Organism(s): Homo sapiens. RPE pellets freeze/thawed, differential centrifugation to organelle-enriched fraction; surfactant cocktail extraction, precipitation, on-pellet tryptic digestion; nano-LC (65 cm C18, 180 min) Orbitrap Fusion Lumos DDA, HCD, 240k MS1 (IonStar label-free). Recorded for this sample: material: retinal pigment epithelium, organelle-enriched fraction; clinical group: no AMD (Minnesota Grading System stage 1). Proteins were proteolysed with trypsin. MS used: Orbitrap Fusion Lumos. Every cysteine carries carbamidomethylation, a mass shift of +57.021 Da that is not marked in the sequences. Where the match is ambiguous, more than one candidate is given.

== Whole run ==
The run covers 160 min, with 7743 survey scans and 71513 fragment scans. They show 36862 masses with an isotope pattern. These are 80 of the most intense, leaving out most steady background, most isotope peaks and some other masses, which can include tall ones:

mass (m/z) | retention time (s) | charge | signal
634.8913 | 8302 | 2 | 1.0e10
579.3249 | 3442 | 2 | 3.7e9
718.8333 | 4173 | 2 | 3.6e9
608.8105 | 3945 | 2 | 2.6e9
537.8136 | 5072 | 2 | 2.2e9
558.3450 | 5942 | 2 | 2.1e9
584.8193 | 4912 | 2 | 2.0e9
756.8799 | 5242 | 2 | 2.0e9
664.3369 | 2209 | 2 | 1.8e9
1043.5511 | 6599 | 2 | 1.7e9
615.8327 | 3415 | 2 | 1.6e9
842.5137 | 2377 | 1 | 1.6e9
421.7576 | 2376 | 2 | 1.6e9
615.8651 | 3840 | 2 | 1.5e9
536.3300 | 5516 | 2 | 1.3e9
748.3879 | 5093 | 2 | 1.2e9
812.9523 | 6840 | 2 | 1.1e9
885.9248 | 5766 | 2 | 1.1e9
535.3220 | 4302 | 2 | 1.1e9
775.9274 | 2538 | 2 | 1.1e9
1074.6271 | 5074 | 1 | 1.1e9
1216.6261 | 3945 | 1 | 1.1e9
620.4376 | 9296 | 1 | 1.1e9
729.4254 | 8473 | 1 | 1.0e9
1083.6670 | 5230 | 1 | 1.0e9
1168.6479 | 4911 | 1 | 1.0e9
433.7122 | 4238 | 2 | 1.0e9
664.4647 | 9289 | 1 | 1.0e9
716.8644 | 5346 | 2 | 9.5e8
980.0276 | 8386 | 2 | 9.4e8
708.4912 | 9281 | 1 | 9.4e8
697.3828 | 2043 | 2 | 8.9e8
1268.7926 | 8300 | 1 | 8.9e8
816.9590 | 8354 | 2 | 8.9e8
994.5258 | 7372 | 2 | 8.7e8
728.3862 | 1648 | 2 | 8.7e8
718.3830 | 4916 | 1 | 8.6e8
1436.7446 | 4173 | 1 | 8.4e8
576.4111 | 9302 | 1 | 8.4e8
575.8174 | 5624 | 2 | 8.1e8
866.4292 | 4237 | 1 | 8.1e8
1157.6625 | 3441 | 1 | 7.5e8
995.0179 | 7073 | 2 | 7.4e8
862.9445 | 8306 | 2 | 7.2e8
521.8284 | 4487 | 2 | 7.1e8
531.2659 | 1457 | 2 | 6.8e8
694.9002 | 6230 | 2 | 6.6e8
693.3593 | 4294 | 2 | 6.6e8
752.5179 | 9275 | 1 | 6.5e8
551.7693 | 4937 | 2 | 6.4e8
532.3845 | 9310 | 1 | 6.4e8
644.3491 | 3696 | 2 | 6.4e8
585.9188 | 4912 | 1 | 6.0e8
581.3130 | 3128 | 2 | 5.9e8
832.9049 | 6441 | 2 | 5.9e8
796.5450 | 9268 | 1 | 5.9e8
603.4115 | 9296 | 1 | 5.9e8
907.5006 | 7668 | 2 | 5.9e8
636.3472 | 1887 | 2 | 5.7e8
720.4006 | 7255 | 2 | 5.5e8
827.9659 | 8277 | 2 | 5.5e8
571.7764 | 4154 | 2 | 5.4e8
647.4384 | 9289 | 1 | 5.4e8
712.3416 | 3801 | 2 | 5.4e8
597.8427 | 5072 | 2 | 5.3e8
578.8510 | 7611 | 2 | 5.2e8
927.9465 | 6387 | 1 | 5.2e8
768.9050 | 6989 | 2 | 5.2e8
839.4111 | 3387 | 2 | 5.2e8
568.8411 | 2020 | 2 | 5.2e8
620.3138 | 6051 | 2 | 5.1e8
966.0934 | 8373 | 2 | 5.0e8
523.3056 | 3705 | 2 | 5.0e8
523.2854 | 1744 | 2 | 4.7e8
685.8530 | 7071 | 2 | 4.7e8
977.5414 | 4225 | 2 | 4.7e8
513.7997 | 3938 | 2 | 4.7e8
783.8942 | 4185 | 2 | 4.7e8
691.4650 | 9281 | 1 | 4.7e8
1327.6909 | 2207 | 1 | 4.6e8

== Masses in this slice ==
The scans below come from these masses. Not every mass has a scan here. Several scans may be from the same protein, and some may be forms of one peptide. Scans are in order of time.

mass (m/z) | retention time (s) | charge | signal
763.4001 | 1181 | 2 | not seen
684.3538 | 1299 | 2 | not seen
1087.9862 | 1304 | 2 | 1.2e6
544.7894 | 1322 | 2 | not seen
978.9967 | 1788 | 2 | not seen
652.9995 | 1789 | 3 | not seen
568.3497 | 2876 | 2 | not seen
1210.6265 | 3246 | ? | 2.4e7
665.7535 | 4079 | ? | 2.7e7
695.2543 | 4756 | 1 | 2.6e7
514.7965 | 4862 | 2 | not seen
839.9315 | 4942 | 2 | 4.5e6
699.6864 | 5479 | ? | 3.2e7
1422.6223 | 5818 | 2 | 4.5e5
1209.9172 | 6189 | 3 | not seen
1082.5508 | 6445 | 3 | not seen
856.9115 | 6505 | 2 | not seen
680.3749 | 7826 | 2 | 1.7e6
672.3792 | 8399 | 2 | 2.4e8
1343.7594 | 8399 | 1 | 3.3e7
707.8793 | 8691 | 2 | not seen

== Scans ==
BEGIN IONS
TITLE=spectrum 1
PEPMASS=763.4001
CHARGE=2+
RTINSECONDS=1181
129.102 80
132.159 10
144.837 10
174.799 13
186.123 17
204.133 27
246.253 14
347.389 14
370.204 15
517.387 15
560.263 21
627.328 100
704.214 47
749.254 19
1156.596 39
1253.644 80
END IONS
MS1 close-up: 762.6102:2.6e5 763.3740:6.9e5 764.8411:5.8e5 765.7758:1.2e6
Matched peaks: y1-H2O+ (129.102), y2-H2O+ (186.123), y2+ (204.133), b4+ (370.204), y11++ (627.328), y10+ (1156.596), y11+ (1253.644)
Leading candidate: SGKPPLQNNEKEGK
Match confidence: 60%
Protein: ATP-binding cassette sub-family D member 3 (ABCD3, P28288), if the peptide is right

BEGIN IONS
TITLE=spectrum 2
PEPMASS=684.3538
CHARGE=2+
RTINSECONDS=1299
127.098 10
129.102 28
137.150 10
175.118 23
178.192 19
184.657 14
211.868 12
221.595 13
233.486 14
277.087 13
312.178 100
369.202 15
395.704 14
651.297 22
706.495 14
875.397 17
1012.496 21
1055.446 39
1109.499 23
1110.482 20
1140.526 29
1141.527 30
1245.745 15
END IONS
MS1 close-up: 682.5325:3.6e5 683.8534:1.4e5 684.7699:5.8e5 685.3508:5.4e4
Matched peaks: y1+ (175.118), y2+ (312.178), y3+ (369.202), y10+ (1140.526), y10+ iso1 (1141.527)
Leading candidate: KVETGQIENGHR
Match confidence: 90%
Protein: Tetratricopeptide repeat protein 17 (TTC17, Q96AE7)

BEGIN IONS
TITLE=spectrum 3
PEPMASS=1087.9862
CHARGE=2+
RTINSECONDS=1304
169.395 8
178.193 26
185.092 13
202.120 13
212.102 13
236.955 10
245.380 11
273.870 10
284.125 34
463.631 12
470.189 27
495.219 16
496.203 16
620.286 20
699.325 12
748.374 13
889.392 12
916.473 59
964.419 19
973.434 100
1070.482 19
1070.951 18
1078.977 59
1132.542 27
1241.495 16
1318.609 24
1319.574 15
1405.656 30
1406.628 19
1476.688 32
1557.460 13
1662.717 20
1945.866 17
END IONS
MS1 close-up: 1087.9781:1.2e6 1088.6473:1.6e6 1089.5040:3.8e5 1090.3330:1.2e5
Matched peaks: a2+ (202.120), b2-H2O+ (212.102), PAD internal (284.125), PADGE internal (470.189), b5-H2O+ (495.219), b5-NH3+ (496.203), y6+ (620.286), y7+ (748.374), y18++ (889.392), y9+ (916.473), y20-H2O++ (964.419), y20++ (973.434), prec-H2O++ (1078.977), y11+ (1132.542), b13-H2O+ (1241.495), y13+ (1318.609), y14+ (1405.656), y15+ (1476.688), y17+ (1662.717), y20+ (1945.866)
Leading candidate: QTPADGEASGESEPAKGSEEAK
Match confidence: 90%
Protein: Solute carrier family 12 member 2 (SLC12A2, P55011)

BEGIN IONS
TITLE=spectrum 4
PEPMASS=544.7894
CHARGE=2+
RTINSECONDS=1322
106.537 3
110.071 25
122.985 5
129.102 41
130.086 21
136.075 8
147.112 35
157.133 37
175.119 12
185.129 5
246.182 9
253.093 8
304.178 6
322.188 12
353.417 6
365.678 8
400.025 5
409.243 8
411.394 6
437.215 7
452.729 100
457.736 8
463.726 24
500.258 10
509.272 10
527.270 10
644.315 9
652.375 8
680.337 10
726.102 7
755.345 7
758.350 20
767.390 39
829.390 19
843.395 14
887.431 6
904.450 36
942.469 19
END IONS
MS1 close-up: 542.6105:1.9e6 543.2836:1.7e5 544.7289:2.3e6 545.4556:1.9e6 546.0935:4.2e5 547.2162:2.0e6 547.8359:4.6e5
Matched peaks: immonium H (110.071), y1-H2O+ (129.102), y1-NH3+ (130.086), immonium Y (136.075), y1+ (147.112), a2+ (157.133), b2+ (185.129), y2+ (246.182), HD internal (253.093), b3-H2O+ (304.178), b3+ (322.188), y3+ (409.243), b4+ (437.215), y7++ (452.729), y8-H2O++ (500.258), y8++ (509.272), y5+ (652.375), b6+ (680.337), y6+ (767.390), b7+ (843.395), y7-NH3+ (887.431), y7+ (904.450), b8+ (942.469)
Leading candidate: AIHDKDYVK
Match confidence: 99%
Protein: Alpha-aminoadipic semialdehyde synthase, mitochondrial (AASS, Q9UDR5)

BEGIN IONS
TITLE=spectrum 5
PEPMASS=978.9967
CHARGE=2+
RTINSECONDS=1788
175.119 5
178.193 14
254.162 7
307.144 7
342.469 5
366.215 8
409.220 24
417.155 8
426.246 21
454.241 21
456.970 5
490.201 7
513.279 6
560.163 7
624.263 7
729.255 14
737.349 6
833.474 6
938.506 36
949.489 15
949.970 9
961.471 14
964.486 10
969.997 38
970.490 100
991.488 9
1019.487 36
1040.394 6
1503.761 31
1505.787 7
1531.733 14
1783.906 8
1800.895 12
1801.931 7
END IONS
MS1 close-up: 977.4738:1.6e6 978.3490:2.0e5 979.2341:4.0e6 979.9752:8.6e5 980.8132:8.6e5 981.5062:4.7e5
Matched peaks: y1+ (175.119), b2+ (254.162), y4-NH3+ (409.220), y4+ (426.246), b4+ (454.241), y5+ (513.279), y10+ (938.506), prec-H2O++ (969.997), prec-NH3++ (970.490), b10+ (1019.487), y16+ (1503.761), y19+ (1800.895)
Leading candidate: RPAEPGGPQEPGLASSPPGR
Match confidence: 90%
Protein: ATP-binding cassette sub-family A member 2 (ABCA2, Q9BZC7)

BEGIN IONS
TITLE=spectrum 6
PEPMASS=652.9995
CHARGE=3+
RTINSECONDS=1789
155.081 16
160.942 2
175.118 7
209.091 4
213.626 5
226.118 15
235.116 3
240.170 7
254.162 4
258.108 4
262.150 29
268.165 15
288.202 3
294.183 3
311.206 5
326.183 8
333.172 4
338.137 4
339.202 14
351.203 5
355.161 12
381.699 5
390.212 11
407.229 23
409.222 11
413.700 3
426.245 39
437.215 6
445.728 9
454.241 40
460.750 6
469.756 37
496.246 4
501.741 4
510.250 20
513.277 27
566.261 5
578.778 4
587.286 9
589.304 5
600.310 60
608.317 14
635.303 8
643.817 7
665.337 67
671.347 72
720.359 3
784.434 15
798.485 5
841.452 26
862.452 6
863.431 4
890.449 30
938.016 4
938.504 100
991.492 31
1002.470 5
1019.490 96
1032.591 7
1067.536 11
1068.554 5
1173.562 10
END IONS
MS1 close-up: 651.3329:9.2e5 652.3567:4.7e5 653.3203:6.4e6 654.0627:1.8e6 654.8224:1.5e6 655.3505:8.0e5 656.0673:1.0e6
The same neutral mass as scan 5, in a different charge state and at about the same time. Recurring here: scan 5's b2+, b4+, b10+, y1+, y4+, y5+ and y10+.
Matched peaks: PG internal (155.081), y1+ (175.118), y4++ (213.626), PQ internal (226.118), b2+ (254.162), QE internal (258.108), PGL internal (268.165), b7++ (333.172), PGLA internal (339.202), PQE internal (355.161), b8++ (381.699), y4-NH3+ (409.222), y4+ (426.245), b4-NH3+ (437.215), b9++ (445.728), b4+ (454.241), y10-H2O++ (460.750), y10++ (469.756), y5-NH3+ (496.246), b10++ (510.250), y5+ (513.277), b12-NH3++ (578.778), b12++ (587.286), y12-H2O++ (589.304), y6+ (600.310), b6+ (608.317), b7+ (665.337), y7+ (671.347), y8+ (784.434), y9+ (841.452), a9+ (862.452), b18++ (863.431), b9+ (890.449), y10+ (938.504), a10+ (991.492), b10-NH3+ (1002.470), b10+ (1019.490), b12+ (1173.562)
Leading candidate: RPAEPGGPQEPGLASSPPGR
Match confidence: 99%
Protein: ATP-binding cassette sub-family A member 2 (ABCA2, Q9BZC7)

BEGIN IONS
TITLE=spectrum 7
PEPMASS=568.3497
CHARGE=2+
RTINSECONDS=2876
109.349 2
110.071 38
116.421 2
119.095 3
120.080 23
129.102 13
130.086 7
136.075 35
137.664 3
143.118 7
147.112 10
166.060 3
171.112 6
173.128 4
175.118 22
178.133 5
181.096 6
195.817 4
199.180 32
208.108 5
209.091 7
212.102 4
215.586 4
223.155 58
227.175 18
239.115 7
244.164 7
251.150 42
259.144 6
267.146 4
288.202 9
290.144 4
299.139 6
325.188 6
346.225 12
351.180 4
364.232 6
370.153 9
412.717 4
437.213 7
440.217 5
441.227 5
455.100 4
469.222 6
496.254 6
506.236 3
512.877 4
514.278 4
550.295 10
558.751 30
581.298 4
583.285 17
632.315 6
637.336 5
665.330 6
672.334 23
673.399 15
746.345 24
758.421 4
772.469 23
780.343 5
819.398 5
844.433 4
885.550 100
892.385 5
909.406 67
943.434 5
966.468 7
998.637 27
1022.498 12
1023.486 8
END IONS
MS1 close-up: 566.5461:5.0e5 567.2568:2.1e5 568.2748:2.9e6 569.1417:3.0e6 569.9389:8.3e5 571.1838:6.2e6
Matched peaks: immonium H (110.071), y1+ (175.118), a2+ (223.155), b2+ (251.150), y2+ (288.202), b3-H2O+ (346.225), b3+ (364.232), y6+ (673.399), y7+ (772.469), y8+ (885.550), y9+ (998.637)
Leading candidate: HILVSQGLIR
Match confidence: 99%
Protein: E3 ubiquitin-protein ligase UBR4 (UBR4, Q5T4S7)
Probable second peptide in the scan: ILYYSGYTR, 2+, precursor 568.29. Ions: b2+ (227.175), y4+ (496.254), y5+ (583.285), y6+ (746.345), y7+ (909.406), y8+ (1022.498)

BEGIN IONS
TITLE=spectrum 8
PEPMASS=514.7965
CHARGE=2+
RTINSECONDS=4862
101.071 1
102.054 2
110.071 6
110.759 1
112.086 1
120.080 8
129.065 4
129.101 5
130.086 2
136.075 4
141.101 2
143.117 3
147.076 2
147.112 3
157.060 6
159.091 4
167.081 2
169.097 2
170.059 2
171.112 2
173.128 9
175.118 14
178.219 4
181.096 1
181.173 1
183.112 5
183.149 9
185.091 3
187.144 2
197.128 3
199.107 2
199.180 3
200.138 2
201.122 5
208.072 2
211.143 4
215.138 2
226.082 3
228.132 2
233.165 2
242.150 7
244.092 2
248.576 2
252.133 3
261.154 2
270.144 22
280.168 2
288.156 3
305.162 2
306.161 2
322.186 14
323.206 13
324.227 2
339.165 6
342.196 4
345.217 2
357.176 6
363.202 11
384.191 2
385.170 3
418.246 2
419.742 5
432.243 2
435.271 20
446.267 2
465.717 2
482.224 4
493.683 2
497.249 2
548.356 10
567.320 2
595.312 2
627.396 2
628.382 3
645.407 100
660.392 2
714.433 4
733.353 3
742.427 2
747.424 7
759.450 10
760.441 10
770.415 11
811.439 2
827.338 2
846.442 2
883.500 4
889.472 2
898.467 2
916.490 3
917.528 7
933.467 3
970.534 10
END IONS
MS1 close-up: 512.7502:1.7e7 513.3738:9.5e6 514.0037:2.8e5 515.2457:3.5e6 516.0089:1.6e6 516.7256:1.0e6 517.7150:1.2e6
Matched peaks: immonium R-NH3 (112.086), immonium F (120.080), a2+ (129.065), b2+ (157.060), SL-CO internal (173.128), y1+ (175.118), SL-H2O internal (183.112), PI-CO internal (183.149), LN-CO internal (200.138), SL internal (201.122), PI internal (211.143), LN internal (228.132), a3+ (242.150), b3-H2O+ (252.133), b3+ (270.144), y2-NH3+ (305.162), y2+ (322.186), y5++ (323.206), PIL internal (324.227), b4+ (384.191), y3-NH3+ (418.246), y3+ (435.271), y4+ (548.356), y5-NH3+ (628.382), y5+ (645.407), y6-NH3+ (742.427), y6+ (759.450)
Leading candidate: S(-h2o)SLNPILFR
Match confidence: 45%
Next best: SS(-h2o)LNPILFR, 45%
The site of the modification is ambiguous.
Protein: Dolichyl-diphosphooligosaccharide--protein glycosyltransferase 48 kDa subunit (DDOST, P39656)

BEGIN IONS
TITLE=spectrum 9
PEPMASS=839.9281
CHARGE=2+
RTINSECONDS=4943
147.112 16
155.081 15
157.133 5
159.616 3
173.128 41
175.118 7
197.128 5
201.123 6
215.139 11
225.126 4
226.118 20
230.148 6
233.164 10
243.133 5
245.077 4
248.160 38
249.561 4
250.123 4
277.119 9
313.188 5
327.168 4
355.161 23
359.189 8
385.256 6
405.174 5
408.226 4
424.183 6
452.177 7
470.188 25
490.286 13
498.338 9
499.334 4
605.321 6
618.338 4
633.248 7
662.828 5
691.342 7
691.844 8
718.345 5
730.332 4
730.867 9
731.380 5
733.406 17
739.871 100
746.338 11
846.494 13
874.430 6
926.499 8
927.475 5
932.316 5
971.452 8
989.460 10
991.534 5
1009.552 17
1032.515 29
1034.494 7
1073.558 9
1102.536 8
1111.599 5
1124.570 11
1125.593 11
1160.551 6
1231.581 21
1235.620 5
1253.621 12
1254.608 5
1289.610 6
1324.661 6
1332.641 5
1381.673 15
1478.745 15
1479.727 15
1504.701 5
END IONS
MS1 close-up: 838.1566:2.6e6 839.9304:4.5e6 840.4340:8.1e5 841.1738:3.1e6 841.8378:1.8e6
Matched peaks: y1+ (147.112), PG internal (155.081), a2+ (173.128), b2+ (201.123), LE-CO internal (215.139), PGA internal (226.118), y2-H2O+ (230.148), LE internal (243.133), ED internal (245.077), y2+ (248.160), PGAE internal (355.161), y3-H2O+ (359.189), b5-H2O+ (408.226), PGAED internal (470.188), y4+ (490.286), PGAEDY internal (633.248), y11++ (662.828), y12++ (691.342), y12++ iso1 (691.844), y13-H2O++ (730.867), y6+ (733.406), y13++ (739.871), y7+ (846.494), y8-H2O+ (991.534), y8+ (1009.552), y9+ (1124.570), y10-H2O+ (1235.620), y10+ (1253.621), y11+ (1324.661), y12+ (1381.673), y13+ (1478.745)
Leading candidate: SLPGAEDYIKDLETK
Match confidence: 99%
Protein: Cartilage-associated protein (CRTAP, O75718)

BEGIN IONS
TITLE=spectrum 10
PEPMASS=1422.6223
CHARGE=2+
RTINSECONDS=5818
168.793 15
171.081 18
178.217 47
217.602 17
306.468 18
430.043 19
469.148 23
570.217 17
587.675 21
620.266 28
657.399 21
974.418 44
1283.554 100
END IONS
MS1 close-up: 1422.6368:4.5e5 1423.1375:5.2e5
Matched peaks: y5+ (620.266), y8+ (974.418), y11+ (1283.554)
Leading candidate: DISPEDYIDTESPVPPDPEQPDCTK
Match confidence: 60%
Protein: Tetratricopeptide repeat protein 17 (TTC17, Q96AE7), if the peptide is right

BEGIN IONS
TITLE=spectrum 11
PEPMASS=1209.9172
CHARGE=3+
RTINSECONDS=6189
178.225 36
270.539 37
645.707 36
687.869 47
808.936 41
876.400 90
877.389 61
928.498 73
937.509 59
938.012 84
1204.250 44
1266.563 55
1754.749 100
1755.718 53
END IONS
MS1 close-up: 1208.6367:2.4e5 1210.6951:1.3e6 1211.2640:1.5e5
Matched peaks: b12++ (687.869), b14++ (808.936), y8+ (876.400), b16-H2O++ (928.498), b16++ (937.509), b16++ iso1 (938.012), prec-NH3+++ (1204.250), y12+ (1266.563), y16+ (1754.749)
Leading candidate: LLRPSLAELHDELEKEPFEDGFAN(deam)GEESTPTR
Match confidence: 40%
Protein: Solute carrier family 12 member 2 (SLC12A2, P55011), if the peptide is right

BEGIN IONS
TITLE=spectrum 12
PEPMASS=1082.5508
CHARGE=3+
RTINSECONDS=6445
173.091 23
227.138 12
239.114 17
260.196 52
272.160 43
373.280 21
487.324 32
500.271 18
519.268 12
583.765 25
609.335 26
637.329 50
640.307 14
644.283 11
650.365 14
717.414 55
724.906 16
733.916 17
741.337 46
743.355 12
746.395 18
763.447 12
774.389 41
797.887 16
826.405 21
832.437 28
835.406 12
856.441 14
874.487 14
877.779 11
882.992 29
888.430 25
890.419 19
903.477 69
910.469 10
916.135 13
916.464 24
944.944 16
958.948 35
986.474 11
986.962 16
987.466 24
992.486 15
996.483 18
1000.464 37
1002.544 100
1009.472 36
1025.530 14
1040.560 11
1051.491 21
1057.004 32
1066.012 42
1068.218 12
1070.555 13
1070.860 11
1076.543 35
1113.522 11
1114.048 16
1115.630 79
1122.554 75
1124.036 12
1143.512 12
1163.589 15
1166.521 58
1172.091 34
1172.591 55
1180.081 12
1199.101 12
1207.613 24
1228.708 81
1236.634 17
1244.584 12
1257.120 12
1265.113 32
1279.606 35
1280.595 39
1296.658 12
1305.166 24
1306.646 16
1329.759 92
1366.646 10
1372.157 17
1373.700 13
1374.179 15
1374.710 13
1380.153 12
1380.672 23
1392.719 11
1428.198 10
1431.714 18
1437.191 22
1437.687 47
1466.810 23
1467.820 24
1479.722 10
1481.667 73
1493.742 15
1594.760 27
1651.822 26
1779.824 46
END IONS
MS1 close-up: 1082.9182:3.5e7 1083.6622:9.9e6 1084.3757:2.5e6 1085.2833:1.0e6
Matched peaks: b2+ (173.091), HT internal (239.114), y2+ (260.196), b3+ (272.160), y3+ (373.280), y4+ (487.324), b5+ (500.271), b10++ (583.765), a6+ (609.335), b6+ (637.329), b11++ (640.307), y6+ (717.414), y13-H2O++ (724.906), y13++ (733.916), b13++ (741.337), a7+ (746.395), b7+ (774.389), b14++ (797.887), y7+ (832.437), y16-NH3++ (874.487), y16++ (882.992), b8+ (888.430), b16++ (890.419), y8+ (903.477), b17++ (958.948), b18-H2O++ (1000.464), y9+ (1002.544), b18++ (1009.472), y19++ (1040.560), b9+ (1051.491), b19-H2O++ (1057.004), b19++ (1066.012), prec-H2O+++ (1076.543), b20-NH3++ (1114.048), y10+ (1115.630), b20++ (1122.554), b21-NH3++ (1163.589), b10+ (1166.521), b21++ (1172.091), b21++ iso1 (1172.591), b22-NH3++ (1199.101), b22++ (1207.613), y11+ (1228.708), y22++ (1236.634), b23++ (1265.113), b11+ (1279.606), y23-NH3++ (1296.658), y23++ (1305.166), b24-H2O++ (1306.646), y12+ (1329.759), b12+ (1366.646), y24++ (1373.700), b25++ (1380.153), b26-H2O++ (1428.198), b26++ (1437.191), b26++ iso1 (1437.687), y13+ (1466.810), y13+ iso1 (1467.820), b13+ (1481.667), b27++ (1493.742), b14+ (1594.760), b16+ (1779.824)
Leading candidate: TAVIDHHNYDISDLGQHTLIVADTENLLK
Match confidence: 99%
Protein: Dolichyl-diphosphooligosaccharide--protein glycosyltransferase 48 kDa subunit (DDOST, P39656)

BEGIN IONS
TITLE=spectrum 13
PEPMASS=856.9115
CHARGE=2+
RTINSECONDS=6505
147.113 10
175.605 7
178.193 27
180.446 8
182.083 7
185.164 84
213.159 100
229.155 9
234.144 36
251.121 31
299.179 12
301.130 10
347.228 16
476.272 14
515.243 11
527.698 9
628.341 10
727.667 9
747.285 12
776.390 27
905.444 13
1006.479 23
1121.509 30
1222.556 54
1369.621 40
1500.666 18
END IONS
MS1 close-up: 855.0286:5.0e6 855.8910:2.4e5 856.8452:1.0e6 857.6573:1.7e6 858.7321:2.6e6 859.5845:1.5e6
Matched peaks: y1+ (147.113), a2+ (185.164), b2+ (213.159), y2+ (234.144), NW internal (301.130), y3+ (347.228), y4+ (476.272), y6+ (776.390), y7+ (905.444), y8+ (1006.479), y9+ (1121.509), y10+ (1222.556), y11+ (1369.621), y12+ (1500.666)
Leading candidate: VLMFTDTENWEISK
Match confidence: 99%
Protein: Unconventional myosin-VIIa (MYO7A, Q13402)

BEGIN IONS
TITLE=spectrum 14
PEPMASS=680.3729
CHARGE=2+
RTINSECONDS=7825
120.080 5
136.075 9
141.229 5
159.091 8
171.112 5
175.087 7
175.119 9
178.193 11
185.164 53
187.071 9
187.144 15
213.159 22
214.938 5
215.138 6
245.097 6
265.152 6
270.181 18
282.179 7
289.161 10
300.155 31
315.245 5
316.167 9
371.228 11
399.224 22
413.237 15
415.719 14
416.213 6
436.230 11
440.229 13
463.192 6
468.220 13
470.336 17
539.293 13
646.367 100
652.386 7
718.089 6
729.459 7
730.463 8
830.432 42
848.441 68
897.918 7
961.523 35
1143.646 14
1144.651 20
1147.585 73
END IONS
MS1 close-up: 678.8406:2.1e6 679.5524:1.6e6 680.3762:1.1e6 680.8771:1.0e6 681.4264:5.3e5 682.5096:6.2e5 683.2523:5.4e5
Matched peaks: immonium F (120.080), immonium W (159.091), LG internal (171.112), y1+ (175.119), a2+ (185.164), GE internal (187.071), b2+ (213.159), b3+ (270.181), y3+ (289.161), LGE internal (300.155), LW(ox) internal (316.167), a4+ (371.228), b4+ (399.224), LGEL internal (413.237), y7-NH3++ (416.213), y4+ (436.230), y6+ (646.367), y7+ (848.441), y8+ (961.523), y10+ (1147.585)
Leading candidate: VLGELW(ox)PLFGGR
Match confidence: 75%
Protein: ATP-binding cassette sub-family D member 3 (ABCD3, P28288), if the peptide is right

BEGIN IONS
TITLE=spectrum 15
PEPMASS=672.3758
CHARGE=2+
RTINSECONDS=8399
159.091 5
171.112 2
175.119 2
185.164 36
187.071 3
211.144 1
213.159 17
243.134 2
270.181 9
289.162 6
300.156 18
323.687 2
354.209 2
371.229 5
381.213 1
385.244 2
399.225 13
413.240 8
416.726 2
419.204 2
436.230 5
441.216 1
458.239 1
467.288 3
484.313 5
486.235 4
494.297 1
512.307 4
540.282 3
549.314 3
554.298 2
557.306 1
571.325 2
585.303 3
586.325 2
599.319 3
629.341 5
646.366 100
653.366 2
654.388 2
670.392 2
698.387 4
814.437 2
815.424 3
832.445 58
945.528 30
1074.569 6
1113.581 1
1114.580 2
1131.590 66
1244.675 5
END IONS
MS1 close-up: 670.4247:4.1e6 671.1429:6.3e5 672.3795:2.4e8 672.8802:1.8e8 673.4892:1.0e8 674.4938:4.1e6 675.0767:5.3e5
Matched peaks: immonium W (159.091), LG internal (171.112), y1+ (175.119), a2+ (185.164), GE internal (187.071), PL internal (211.144), b2+ (213.159), EL internal (243.134), b3+ (270.181), y3+ (289.162), LGE internal (300.156), y6++ (323.687), a4+ (371.229), b4-H2O+ (381.213), b4+ (399.225), LGEL internal (413.240), y7++ (416.726), y4-NH3+ (419.204), y4+ (436.230), a5+ (484.313), GELW internal (486.235), b5-H2O+ (494.297), b5+ (512.307), y5+ (549.314), y6-NH3+ (629.341), y6+ (646.366), a6+ (670.392), b6+ (698.387), y7-NH3+ (815.424), y7+ (832.445), y8+ (945.528), y9+ (1074.569), y10-H2O+ (1113.581), y10-H2O+ iso1 (1114.580), y10+ (1131.590), y11+ (1244.675)
Leading candidate: VLGELWPLFGGR
Match confidence: 99%
Protein: ATP-binding cassette sub-family D member 3 (ABCD3, P28288)

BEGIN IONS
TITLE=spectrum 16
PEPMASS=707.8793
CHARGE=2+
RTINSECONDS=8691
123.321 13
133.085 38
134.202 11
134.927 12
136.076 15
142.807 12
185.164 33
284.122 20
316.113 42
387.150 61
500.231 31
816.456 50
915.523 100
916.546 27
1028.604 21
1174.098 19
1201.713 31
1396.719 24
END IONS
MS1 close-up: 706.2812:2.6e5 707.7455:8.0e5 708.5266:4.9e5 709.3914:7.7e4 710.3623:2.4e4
Matched peaks: b3+ (387.150), b4+ (500.231), y7+ (915.523), y8+ (1028.604)
Leading candidate: EQEIEKLQEIR
Match confidence: 60%
Protein: Cilia- and flagella-associated protein 91 (CFAP91, Q7Z4T9), if the peptide is right

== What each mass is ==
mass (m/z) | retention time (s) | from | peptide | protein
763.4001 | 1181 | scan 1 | SGKPPLQNNEKEGK (uncertain) | ABCD3, if the peptide is right
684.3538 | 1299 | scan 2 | KVETGQIENGHR | TTC17
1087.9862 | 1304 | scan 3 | QTPADGEASGESEPAKGSEEAK | SLC12A2
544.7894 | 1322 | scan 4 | AIHDKDYVK | AASS
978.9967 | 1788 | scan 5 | RPAEPGGPQEPGLASSPPGR | ABCA2
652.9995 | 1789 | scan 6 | RPAEPGGPQEPGLASSPPGR | ABCA2
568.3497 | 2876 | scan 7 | HILVSQGLIR | UBR4
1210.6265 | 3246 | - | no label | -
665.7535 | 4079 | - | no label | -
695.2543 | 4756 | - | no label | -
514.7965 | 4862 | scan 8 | S(-h2o)SLNPILFR (site uncertain) | DDOST
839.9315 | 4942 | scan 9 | SLPGAEDYIKDLETK | CRTAP
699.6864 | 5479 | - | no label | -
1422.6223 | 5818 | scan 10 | DISPEDYIDTESPVPPDPEQPDCTK (uncertain) | TTC17, if the peptide is right
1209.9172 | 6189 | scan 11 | LLRPSLAELHDELEKEPFEDGFAN(deam)GEESTPTR (only a guess) | SLC12A2, if the peptide is right
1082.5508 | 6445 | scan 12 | TAVIDHHNYDISDLGQHTLIVADTENLLK | DDOST
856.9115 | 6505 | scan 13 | VLMFTDTENWEISK | MYO7A
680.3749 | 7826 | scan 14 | VLGELW(ox)PLFGGR (uncertain) | ABCD3, if the peptide is right
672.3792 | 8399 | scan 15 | VLGELWPLFGGR | ABCD3
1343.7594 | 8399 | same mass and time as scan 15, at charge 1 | VLGELWPLFGGR | ABCD3
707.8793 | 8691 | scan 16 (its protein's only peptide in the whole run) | EQEIEKLQEIR (uncertain) | CFAP91, if the peptide is right (rests on one peptide)

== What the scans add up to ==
- Scans 8 and 12: 2 peptides of Dolichyl-diphosphooligosaccharide--protein glycosyltransferase 48 kDa subunit (DDOST, P39656). These scans cover residues 154-182 and 190-198 of its 456 residues.